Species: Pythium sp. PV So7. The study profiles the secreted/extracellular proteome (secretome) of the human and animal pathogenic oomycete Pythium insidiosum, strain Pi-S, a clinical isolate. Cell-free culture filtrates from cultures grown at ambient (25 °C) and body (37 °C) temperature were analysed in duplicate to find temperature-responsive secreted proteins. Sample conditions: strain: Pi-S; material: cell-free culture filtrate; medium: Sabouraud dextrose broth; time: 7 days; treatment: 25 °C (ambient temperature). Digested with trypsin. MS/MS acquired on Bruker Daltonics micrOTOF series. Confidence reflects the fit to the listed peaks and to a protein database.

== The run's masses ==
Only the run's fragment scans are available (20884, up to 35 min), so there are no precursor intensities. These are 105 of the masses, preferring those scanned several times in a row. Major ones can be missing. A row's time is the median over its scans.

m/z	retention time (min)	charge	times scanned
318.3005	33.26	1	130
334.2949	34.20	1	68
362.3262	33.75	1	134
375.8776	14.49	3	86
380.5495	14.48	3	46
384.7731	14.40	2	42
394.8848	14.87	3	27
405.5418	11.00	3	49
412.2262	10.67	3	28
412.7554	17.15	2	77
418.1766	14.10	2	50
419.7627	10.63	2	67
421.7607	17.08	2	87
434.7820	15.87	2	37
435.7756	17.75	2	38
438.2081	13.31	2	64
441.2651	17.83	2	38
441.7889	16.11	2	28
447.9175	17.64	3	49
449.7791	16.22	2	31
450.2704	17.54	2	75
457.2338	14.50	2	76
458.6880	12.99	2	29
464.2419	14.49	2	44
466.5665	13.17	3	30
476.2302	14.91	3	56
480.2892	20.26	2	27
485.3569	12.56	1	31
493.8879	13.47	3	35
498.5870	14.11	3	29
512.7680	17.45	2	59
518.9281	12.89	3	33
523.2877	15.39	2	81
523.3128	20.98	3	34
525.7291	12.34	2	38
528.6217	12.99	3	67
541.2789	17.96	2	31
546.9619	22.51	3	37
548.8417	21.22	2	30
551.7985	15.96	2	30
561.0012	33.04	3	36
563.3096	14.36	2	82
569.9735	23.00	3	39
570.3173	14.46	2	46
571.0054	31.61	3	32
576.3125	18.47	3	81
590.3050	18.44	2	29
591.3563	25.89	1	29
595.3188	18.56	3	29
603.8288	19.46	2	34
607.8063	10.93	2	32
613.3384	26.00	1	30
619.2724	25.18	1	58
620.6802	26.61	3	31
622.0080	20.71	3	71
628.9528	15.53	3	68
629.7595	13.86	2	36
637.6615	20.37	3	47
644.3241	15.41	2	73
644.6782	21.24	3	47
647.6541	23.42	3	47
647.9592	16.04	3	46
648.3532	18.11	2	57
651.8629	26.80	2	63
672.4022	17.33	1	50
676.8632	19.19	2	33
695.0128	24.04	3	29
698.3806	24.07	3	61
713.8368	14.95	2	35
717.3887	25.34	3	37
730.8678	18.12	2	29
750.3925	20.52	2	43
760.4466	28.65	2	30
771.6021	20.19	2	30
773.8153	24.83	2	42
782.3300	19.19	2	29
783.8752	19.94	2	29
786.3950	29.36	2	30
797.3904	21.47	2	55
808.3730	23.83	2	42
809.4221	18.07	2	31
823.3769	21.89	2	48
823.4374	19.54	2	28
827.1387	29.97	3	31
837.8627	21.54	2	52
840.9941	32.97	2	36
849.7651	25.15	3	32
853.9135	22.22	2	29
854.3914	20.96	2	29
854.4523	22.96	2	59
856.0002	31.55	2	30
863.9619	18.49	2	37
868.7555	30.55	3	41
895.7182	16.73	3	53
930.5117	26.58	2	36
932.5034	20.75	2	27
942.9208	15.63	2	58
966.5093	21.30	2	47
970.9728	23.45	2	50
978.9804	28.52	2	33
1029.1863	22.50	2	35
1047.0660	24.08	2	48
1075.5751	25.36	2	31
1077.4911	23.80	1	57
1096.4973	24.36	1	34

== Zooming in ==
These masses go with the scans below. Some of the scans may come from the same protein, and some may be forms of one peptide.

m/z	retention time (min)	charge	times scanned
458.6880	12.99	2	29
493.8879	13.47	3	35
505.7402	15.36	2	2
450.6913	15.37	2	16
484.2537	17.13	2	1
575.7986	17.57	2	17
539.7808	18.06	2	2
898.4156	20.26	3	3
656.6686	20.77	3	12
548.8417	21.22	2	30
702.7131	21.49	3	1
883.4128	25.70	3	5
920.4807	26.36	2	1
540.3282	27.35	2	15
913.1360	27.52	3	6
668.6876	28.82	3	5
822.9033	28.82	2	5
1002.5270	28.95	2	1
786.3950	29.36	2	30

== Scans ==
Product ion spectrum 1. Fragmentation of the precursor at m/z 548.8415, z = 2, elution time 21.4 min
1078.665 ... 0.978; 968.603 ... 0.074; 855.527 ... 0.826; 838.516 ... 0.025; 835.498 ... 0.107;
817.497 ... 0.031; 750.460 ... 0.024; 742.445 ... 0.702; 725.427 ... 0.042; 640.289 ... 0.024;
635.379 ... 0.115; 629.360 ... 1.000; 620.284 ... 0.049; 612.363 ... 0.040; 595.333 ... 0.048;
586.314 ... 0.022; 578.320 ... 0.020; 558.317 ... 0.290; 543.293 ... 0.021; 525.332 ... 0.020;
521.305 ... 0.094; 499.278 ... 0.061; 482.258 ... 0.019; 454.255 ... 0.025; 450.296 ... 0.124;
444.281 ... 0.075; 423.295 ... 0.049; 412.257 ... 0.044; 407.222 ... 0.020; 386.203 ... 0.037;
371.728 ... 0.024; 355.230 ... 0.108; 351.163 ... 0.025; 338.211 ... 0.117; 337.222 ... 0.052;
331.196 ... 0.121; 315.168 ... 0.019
Interpreted peaks: y3 (331.196), y4 (444.281), y5 (558.317), y6 (629.360), y7 (742.445), y7^2 (371.728), y8 (855.527), y9 (968.603), b3 (355.230), y7-NH3 (725.427), b3-H2O (337.222), b3-NH3 (338.211), b6-H2O (635.379), b8-H2O (835.498), internal-NIS (315.168), internal-ANIS (386.203), internal-LLAN (412.257)
Plausible peptides:
1) QLLLANISPK: near certain, 99%
Protein: glucan 1,4-alpha-glucosidase (P43SY_005952, A0AAD5Q595, Pythium insidiosum)

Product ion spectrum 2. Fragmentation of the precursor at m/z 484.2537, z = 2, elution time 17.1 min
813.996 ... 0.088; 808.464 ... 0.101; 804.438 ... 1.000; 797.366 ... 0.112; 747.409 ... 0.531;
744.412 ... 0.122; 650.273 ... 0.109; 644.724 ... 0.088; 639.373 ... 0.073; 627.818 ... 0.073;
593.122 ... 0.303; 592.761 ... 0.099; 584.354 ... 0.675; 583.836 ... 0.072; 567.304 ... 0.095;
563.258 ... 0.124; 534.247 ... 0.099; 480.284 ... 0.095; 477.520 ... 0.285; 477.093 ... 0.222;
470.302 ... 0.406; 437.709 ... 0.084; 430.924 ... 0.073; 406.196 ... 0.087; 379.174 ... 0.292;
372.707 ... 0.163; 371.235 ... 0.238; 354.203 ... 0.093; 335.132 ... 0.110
Interpreted peaks: y3 (371.235), y4 (470.302), y5 (584.354), y6 (747.409), y7 (804.438), internal-GYN (335.132)
Plausible peptides:
1) YGYNVVPR: very likely, 95%
Protein: Uncharacterized protein (P43SY_010145, A0AAD5M8X6, Pythium insidiosum)

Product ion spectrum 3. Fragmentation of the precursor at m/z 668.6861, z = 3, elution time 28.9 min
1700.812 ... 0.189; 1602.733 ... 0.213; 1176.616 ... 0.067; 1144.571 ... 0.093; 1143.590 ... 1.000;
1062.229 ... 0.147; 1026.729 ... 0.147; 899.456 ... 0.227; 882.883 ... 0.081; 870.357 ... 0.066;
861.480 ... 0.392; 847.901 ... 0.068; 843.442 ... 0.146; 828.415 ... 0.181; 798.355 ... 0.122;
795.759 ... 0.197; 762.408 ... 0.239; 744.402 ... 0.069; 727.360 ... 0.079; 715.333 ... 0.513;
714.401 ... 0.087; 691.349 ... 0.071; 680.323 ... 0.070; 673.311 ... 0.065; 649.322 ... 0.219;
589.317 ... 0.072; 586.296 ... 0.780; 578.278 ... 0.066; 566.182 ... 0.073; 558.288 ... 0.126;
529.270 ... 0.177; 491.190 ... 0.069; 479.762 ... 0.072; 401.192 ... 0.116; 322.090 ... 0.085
Interpreted peaks: y4 (529.270), y5 (586.296), y6 (715.333), y7 (828.415), y8 (899.456), y10 (1143.590), b5 (578.278), b6 (649.322), b7 (762.408), b8 (861.480), b11 (1176.616), b7-H2O (744.402), internal-PFALE (558.288)
Plausible peptides:
1) FTLTDAIVPFALEGPQER: near certain, 99%
Protein: beta-glucosidase (P43SY_005026, A0AAD5QA88, Pythium insidiosum)

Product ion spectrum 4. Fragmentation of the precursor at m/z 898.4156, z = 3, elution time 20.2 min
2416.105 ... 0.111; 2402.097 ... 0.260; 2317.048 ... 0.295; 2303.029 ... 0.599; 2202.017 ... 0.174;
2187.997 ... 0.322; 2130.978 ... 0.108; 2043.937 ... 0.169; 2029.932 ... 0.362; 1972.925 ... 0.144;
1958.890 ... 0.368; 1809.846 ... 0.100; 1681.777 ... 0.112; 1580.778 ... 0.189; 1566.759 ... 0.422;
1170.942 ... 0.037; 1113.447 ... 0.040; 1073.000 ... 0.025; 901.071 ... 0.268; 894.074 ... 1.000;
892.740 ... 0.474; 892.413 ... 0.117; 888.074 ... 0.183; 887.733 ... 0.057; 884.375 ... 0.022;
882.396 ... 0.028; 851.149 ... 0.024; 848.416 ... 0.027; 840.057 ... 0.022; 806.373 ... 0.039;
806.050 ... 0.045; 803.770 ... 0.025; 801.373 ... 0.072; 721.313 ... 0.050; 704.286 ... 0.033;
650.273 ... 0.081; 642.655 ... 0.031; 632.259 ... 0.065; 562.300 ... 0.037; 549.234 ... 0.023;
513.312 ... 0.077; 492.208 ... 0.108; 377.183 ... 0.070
Interpreted peaks: y5 (513.312), y10^2 (562.300), y13 (1566.759), y14^2 (848.416), y15 (1809.846), y16 (1972.925), y17 (2043.937), y18^2 (1073.000), y19 (2202.017), y20 (2317.048), y21 (2416.105), b3 (377.183), b4 (492.208), b5 (549.234), b6 (650.273), b7 (721.313), b8 (884.375), b6-H2O (632.259), b7-NH3 (704.286), precursor-H2O^3 (892.413), precursor-NH3^3 (892.740)
Plausible peptides:
1) YNVDGTAYNEPWC(+57.02)RPQNDGPALR: near certain, 99%
Protein: glucan 1,4-alpha-glucosidase (P43SY_005952, A0AAD5Q595, Pythium insidiosum)

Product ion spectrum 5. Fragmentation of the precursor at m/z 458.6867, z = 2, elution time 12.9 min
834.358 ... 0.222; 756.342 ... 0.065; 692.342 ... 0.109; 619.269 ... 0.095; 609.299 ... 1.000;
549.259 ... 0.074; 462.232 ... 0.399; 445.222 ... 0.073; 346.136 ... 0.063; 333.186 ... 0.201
Interpreted peaks: y3 (333.186), y4 (462.232), y5 (609.299), y6 (756.342)
Plausible peptides:
1) C(+57.02)M(+15.99)FESAR: near certain, 99%
Protein: Kazal-like domain-containing protein (P43SY_011392, A0AAD5LZL2, Pythium insidiosum)

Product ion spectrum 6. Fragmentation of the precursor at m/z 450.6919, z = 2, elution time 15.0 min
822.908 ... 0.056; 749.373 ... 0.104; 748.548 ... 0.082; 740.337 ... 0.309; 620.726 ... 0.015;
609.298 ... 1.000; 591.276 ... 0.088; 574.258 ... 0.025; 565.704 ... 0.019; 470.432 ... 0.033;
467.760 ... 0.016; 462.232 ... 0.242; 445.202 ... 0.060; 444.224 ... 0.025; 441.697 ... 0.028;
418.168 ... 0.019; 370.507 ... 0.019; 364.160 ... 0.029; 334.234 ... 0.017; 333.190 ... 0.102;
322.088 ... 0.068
Relative to scan 5, the neutral mass is about 15.99 Da lighter. Shared peaks include that scan's y3, y4 and y5. Shifted by that mass: scan 5's y6 to 740.337.
Interpreted peaks: y3 (333.190), y4 (462.232), y5 (609.298), y6 (740.337), y4-H2O (444.224), y4-NH3 (445.202)
Plausible peptides:
1) C(+57.02)MFESAR: near certain, 99%
Protein: Kazal-like domain-containing protein (P43SY_011392, A0AAD5LZL2, Pythium insidiosum)

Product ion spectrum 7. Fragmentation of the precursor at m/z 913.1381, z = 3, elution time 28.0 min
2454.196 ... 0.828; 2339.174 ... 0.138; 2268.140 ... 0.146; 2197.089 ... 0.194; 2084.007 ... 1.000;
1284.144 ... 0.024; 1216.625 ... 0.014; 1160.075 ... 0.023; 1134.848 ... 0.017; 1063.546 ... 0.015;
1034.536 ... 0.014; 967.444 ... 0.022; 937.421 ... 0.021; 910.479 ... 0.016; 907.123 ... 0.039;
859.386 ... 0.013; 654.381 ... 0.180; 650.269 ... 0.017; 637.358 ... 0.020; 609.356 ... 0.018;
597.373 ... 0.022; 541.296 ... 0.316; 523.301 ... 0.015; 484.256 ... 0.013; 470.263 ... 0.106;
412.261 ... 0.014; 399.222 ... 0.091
Interpreted peaks: y6 (650.269), y9 (967.444), y16^2 (859.386), y18^2 (937.421), y20 (2084.007), y21 (2197.089), y22 (2268.140), y23 (2339.174), y24 (2454.196), y25^2 (1284.144), b3 (399.222), b4 (470.263), b5 (541.296), b6 (654.381), precursor-H2O^3 (907.123)
Plausible peptides:
1) (+57.02)-LLDAAIPLGVVHGDLNDGLFSASDDR: toss-up, 40%
Protein: glucan 1,4-alpha-glucosidase (P43SY_005952, A0AAD5Q595, Pythium insidiosum), if the peptide is right

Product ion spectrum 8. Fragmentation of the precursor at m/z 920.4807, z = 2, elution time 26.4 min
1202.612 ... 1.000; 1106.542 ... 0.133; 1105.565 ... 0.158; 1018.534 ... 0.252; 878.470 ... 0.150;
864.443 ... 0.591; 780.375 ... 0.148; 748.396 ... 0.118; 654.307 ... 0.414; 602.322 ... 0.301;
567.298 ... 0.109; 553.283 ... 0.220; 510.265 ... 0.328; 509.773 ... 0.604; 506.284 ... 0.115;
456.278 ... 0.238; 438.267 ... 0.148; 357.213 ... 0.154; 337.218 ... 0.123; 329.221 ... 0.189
Interpreted peaks: no ion series assigned
Plausible peptides: unknown

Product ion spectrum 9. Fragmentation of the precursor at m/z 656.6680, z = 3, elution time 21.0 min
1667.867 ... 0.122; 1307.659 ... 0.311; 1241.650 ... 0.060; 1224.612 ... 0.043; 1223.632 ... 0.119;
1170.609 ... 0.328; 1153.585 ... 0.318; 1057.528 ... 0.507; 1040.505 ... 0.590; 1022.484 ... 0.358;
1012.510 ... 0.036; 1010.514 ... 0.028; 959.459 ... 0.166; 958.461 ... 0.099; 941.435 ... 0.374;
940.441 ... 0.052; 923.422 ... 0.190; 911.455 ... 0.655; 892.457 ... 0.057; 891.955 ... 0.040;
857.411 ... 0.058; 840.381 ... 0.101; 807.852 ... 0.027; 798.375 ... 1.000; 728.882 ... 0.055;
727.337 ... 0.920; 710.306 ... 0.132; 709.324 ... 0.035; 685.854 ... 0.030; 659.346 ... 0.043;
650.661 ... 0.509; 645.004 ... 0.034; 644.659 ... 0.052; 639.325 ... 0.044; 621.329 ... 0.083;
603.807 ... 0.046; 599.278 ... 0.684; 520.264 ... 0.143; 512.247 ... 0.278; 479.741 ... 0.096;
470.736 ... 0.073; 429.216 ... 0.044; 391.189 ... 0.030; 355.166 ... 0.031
Interpreted peaks: no ion series assigned
Plausible peptides: no reliable match

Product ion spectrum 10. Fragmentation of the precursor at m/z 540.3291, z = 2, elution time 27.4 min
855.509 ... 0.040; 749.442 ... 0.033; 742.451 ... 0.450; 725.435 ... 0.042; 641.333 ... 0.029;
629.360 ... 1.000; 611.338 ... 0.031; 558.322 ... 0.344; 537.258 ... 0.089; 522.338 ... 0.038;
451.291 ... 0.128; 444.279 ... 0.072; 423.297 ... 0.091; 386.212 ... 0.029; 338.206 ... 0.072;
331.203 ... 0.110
Relative to scan 1, the neutral mass is about 17.02 Da lighter. Shared peaks include scan 1's y3, y4, y5, y6 and y7. Moved by the same mass: that scan's b3 to 338.206.
Interpreted peaks: y3 (331.203), y4 (444.279), y5 (558.322), y6 (629.360), y7 (742.451), b3 (338.206), b4 (451.291), b5 (522.338), b7 (749.442), a4 (423.297)
Plausible peptides:
1) (-17.03)-QLLLANISPK: near certain, 99%
Protein: glucan 1,4-alpha-glucosidase (P43SY_005952, A0AAD5Q595, Pythium insidiosum)

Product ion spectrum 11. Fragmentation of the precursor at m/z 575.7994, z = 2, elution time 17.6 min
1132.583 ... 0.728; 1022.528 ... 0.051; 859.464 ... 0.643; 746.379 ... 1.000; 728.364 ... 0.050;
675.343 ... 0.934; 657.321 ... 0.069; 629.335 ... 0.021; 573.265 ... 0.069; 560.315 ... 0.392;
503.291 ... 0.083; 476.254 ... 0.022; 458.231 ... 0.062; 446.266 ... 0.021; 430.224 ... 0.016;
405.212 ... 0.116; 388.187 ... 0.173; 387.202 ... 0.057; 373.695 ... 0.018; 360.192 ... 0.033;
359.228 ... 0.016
Interpreted peaks: y4 (446.266), y5 (503.291), y6 (560.315), y7 (675.343), y8 (746.379), y8^2 (373.695), y9 (859.464), y10 (1022.528), b3 (405.212), b4 (476.254), y8-H2O (728.364), b3-H2O (387.202), b3-NH3 (388.187), b5-H2O (573.265)
Plausible peptides:
1) QYLAN(+0.98)GGSLAR: near certain, 99%
Protein: glucan 1,4-alpha-glucosidase (P43SY_005952, A0AAD5Q595, Pythium insidiosum)

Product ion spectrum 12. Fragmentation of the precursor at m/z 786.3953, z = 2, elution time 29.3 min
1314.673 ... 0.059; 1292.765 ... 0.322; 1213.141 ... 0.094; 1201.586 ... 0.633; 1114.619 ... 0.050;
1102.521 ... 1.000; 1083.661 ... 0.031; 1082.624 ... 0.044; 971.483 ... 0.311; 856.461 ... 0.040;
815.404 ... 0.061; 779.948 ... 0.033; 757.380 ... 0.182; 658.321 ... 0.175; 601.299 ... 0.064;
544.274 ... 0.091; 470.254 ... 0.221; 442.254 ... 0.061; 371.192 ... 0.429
Interpreted peaks: y4 (544.274), y5 (658.321), y6 (757.380), y7 (856.461), y8 (971.483), y9 (1102.521), y10 (1201.586), y11 (1314.673), b4 (371.192), b5 (470.254), b6 (601.299), b8 (815.404)
Plausible peptides:
1) DAALVMDVVNSFYK: near certain, 99%
Protein: glucan 1,4-alpha-glucosidase (P43SY_005952, A0AAD5Q595, Pythium insidiosum)

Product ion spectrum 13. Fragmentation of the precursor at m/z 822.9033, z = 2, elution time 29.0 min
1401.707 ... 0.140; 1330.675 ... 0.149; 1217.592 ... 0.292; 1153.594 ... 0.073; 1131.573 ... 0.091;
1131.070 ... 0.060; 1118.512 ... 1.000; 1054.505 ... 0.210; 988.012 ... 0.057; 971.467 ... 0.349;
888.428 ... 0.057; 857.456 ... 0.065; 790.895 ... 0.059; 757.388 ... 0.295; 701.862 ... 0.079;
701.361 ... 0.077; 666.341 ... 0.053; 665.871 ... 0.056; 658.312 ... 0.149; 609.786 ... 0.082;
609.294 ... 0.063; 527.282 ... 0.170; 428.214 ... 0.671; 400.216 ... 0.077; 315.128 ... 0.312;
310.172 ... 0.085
Compared with scan 12, the neutral mass is about 73.02 Da heavier. Recurring here: that scan's y5, y6 and y8. Moved by the same mass: scan 12's b8 to 888.428.
Interpreted peaks: y2 (310.172), y5 (658.312), y6 (757.388), y8 (971.467), y9 (1118.512), y10 (1217.592), y10^2 (609.294), y11 (1330.675), y12 (1401.707), y12^2 (701.361), b3 (315.128), b4 (428.214), b5 (527.282), b8 (888.428), y10-CH4SO (1153.594), a4 (400.216), y12^2 13C (701.862)
Plausible peptides:
1) (+57.02)-DAALVM(+15.99)DVVNSFYK: likely, 70%
Protein: glucan 1,4-alpha-glucosidase (P43SY_005952, A0AAD5Q595, Pythium insidiosum), if the peptide is right

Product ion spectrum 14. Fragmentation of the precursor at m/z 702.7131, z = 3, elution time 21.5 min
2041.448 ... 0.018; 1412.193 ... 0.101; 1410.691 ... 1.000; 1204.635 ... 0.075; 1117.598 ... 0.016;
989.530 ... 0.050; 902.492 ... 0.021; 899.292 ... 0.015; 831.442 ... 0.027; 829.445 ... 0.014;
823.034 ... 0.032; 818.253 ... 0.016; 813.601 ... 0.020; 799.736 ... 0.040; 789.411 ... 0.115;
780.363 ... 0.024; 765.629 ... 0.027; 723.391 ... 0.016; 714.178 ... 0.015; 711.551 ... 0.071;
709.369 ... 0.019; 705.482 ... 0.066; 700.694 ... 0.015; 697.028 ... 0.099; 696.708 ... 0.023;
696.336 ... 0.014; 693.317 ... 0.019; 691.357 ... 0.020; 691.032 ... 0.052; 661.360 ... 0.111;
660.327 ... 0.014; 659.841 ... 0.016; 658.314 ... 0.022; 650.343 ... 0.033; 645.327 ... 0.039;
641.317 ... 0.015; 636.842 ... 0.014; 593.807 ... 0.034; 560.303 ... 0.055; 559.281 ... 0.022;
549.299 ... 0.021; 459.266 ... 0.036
Interpreted peaks: y4 (459.266), y6 (661.360), y7 (789.411), y8 (902.492), b9 (989.530), b10 (1117.598), b13^2 (723.391), b11-H2O^2 (593.807), b12-H2O^2 (650.343), precursor-H2O^3 (696.708), precursor-NH3^3 (697.028)
Plausible peptides:
1) IK(+14.02)SFWNAGAQSIQTTLNGR: long shot, 30%
Protein: glucan 1,4-alpha-glucosidase (P43SY_005952, A0AAD5Q595, Pythium insidiosum), if the peptide is right

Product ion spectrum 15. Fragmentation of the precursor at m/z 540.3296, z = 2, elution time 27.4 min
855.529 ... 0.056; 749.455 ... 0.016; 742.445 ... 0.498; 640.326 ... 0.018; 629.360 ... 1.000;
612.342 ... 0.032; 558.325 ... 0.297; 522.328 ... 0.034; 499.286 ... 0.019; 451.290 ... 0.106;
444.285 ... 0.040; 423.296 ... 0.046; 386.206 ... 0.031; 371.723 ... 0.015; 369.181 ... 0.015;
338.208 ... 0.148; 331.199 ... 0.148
Same precursor as scan 10 and at about the same time. The peaks in common include that scan's b4, b5, b7, y3, y4, y5, y6 and y7.
Interpreted peaks: y3 (331.199), y4 (444.285), y5 (558.325), y6 (629.360), y7 (742.445), y7^2 (371.723), y8 (855.529), b3 (338.208), b4 (451.290), b5 (522.328), b7 (749.455), a4 (423.296), internal-ANIS (386.206)
Plausible peptides:
1) (-17.03)-QLLLANISPK: near certain, 99%
Protein: glucan 1,4-alpha-glucosidase (P43SY_005952, A0AAD5Q595, Pythium insidiosum)

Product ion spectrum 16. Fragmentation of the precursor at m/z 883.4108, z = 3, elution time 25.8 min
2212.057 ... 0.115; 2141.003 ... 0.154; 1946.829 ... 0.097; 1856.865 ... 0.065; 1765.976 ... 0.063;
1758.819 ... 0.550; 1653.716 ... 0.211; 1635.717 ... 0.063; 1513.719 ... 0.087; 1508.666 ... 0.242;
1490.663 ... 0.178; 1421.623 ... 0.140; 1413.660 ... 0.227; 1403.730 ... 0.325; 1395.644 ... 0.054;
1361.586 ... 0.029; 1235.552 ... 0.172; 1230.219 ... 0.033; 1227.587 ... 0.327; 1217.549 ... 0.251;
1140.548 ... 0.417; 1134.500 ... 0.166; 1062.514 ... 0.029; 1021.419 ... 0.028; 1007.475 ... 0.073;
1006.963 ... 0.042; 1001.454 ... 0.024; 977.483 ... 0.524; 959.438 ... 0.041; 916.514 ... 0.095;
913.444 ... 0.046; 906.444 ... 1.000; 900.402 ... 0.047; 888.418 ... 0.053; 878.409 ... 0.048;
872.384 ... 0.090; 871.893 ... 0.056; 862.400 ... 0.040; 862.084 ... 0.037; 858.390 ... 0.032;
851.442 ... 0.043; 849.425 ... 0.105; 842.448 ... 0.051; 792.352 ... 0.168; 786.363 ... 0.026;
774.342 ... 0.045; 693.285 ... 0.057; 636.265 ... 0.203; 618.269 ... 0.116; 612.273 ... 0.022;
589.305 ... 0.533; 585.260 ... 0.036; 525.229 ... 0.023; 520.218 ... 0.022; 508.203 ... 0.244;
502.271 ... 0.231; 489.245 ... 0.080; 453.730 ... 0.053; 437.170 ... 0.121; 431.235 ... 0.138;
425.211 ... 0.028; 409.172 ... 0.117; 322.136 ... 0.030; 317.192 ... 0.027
Interpreted peaks: y3 (317.192), y4 (431.235), y5 (502.271), y6 (589.305), y8 (849.425), y8^2 (425.211)
Plausible peptides:
1) DTGFAQGVN(+0.98)DLTWSYAAM(+15.99)LSANAAR at M+1: long shot, 25%
2) DTGFAQGVNDLTWSYAAM(+15.99)LSANAAR at M+2: long shot, 20%
The extra dalton could be deamidation or an isotope peak.
Protein: glucan 1,4-alpha-glucosidase (P43SY_005952, A0AAD5Q595, Pythium insidiosum), if the peptide is right

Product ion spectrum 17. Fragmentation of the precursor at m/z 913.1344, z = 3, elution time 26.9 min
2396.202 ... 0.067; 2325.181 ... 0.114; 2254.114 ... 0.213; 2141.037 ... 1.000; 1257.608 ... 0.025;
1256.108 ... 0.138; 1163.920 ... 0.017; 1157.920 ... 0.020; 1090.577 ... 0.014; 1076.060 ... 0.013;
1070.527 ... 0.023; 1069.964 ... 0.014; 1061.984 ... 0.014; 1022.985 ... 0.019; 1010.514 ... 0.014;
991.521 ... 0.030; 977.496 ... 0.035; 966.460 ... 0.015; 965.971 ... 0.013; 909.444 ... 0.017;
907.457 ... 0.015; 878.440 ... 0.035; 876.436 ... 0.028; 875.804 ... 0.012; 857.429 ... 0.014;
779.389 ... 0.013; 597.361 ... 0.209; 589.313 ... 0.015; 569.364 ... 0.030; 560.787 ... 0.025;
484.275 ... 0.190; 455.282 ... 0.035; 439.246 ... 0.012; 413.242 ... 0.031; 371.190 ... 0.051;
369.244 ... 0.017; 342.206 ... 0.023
Interpreted peaks: no ion series assigned
Plausible peptides: no confident match

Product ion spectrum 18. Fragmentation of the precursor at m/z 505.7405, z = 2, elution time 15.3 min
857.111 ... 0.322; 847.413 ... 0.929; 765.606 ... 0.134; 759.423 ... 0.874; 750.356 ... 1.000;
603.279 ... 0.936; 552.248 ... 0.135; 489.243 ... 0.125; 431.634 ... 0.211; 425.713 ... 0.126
Interpreted peaks: y4 (489.243), y5 (603.279), y6 (750.356), y7 (847.413)
Plausible peptides:
1) YPFNNEAR: very likely, 95%
Protein: Apple domain-containing protein (P43SY_009995, A0AAD5Q515, Pythium insidiosum)

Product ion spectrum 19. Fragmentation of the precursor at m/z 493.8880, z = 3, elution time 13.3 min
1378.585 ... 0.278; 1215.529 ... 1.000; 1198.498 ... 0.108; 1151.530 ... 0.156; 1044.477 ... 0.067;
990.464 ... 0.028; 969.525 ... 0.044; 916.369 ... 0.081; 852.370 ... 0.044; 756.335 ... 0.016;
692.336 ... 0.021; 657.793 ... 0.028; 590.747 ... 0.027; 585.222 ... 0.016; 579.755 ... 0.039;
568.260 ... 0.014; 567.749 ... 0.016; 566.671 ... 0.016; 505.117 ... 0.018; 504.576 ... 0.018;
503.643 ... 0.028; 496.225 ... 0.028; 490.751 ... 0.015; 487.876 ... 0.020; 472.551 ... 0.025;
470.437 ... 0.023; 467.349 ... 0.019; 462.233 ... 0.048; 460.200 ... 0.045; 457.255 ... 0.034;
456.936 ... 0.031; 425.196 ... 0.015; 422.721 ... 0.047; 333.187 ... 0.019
Compared with scan 5, this peptide measures about 563.28 Da heavier. Recurring here: scan 5's y3, y4 and y6.
Interpreted peaks: y3 (333.187), y4 (462.233), y6 (756.335), y7 (916.369), y8 (1044.477), y9^2 (579.755), y10 (1215.529), y11 (1378.585), y11^3 (460.200), y6-CH4SO (692.336), y7-CH4SO (852.370), y10-CH4SO (1151.530), y10-NH3 (1198.498), precursor-CH4SO^3 (472.551), precursor-H2O^3 (487.876)
Plausible peptides:
1) TYGNKC(+57.02)M(+15.99)FESAR: near certain, 99%
Protein: Kazal-like domain-containing protein (P43SY_011392, A0AAD5LZL2, Pythium insidiosum)

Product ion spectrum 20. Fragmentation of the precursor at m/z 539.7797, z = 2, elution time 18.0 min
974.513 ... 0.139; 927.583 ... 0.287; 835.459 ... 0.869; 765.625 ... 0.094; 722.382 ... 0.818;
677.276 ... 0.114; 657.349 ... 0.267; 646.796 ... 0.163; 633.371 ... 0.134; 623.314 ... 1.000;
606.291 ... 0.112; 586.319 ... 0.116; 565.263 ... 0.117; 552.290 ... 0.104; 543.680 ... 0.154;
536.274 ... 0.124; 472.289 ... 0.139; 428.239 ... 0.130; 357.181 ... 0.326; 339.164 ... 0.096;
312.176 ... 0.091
Interpreted peaks: y5 (536.274), y6 (623.314), y7 (722.382), y8 (835.459), b3 (357.181), y6-NH3 (606.291), b3-H2O (339.164)
Plausible peptides:
1) NELVSFNAGK: very likely, 90%
Protein: Proteasomal ubiquitin receptor ADRM1 (Poli38472_011292, A0A8K1CQ05, Pythium oligandrum)

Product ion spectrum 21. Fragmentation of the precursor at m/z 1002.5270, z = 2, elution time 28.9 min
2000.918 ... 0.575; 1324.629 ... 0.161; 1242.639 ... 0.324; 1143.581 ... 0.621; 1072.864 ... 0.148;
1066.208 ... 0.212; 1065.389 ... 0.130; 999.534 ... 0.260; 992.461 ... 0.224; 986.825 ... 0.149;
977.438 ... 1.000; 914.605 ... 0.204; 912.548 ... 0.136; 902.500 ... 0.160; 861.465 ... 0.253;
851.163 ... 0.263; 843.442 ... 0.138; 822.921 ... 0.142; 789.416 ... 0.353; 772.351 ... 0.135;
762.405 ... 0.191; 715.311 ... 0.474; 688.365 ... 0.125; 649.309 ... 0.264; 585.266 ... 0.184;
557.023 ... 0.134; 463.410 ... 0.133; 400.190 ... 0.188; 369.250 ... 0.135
The same neutral mass as scan 3, at another charge and at about the same time. The peaks in common include scan 3's b6, b7, b8 and y10.
Interpreted peaks: y10 (1143.581), y11 (1242.639), b6 (649.309), b7 (762.405), b8 (861.465), b8-H2O (843.442)
Plausible peptides:
1) FTLTDAIVPFALEGPQER: toss-up, 60%
Protein: beta-glucosidase (P43SY_005026, A0AAD5QA88, Pythium insidiosum), if the peptide is right

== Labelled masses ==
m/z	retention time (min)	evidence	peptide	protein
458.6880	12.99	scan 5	C(+57.02)M(+15.99)FESAR	Kazal-like domain-containing protein (A0AAD5LZL2)
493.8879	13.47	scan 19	TYGNKC(+57.02)M(+15.99)FESAR	Kazal-like domain-containing protein (A0AAD5LZL2)
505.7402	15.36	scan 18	YPFNNEAR	Apple domain-containing protein (A0AAD5Q515)
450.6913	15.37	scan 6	C(+57.02)MFESAR	Kazal-like domain-containing protein (A0AAD5LZL2)
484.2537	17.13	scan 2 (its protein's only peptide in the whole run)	YGYNVVPR	Uncharacterized protein (A0AAD5M8X6) (rests on one peptide)
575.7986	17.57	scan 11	QYLAN(+0.98)GGSLAR	glucan 1,4-alpha-glucosidase (A0AAD5Q595)
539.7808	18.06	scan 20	NELVSFNAGK	Proteasomal ubiquitin receptor ADRM1 (A0A8K1CQ05)
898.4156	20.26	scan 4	YNVDGTAYNEPWC(+57.02)RPQNDGPALR	glucan 1,4-alpha-glucosidase (A0AAD5Q595)
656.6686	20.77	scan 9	unknown	-
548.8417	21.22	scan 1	QLLLANISPK	glucan 1,4-alpha-glucosidase (A0AAD5Q595)
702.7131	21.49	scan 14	IK(+14.02)SFWNAGAQSIQTTLNGR (only a guess)	glucan 1,4-alpha-glucosidase (A0AAD5Q595), if the peptide is right
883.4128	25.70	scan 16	DTGFAQGVN(+0.98)DLTWSYAAM(+15.99)LSANAAR at M+1 (only a guess)	glucan 1,4-alpha-glucosidase (A0AAD5Q595), if the peptide is right
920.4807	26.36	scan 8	unknown	-
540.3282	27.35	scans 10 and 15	(-17.03)-QLLLANISPK	glucan 1,4-alpha-glucosidase (A0AAD5Q595)
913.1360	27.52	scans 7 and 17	(+57.02)-LLDAAIPLGVVHGDLNDGLFSASDDR (only a guess)	glucan 1,4-alpha-glucosidase (A0AAD5Q595), if the peptide is right
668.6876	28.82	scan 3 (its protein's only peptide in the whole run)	FTLTDAIVPFALEGPQER	beta-glucosidase (A0AAD5QA88) (rests on one peptide)
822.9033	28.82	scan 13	(+57.02)-DAALVM(+15.99)DVVNSFYK (uncertain)	glucan 1,4-alpha-glucosidase (A0AAD5Q595), if the peptide is right
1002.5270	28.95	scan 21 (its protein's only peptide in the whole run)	FTLTDAIVPFALEGPQER (uncertain)	beta-glucosidase (A0AAD5QA88), if the peptide is right (rests on one peptide)
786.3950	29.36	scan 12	DAALVMDVVNSFYK	glucan 1,4-alpha-glucosidase (A0AAD5Q595)

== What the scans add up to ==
- Scans 1, 4, 10, 11, 12 and 15: 4 peptides of glucan 1,4-alpha-glucosidase (P43SY_005952, A0AAD5Q595, Pythium insidiosum). These scans cover residues 185-194, 222-235, 269-291 and 301-311 of its 639 residues. Scans 7, 13, 14 and 16 may belong here too.
- Scans 5, 6 and 19: 2 peptides of Kazal-like domain-containing protein (P43SY_011392, A0AAD5LZL2, Pythium insidiosum). These scans cover residues 242-253 of its 277 residues.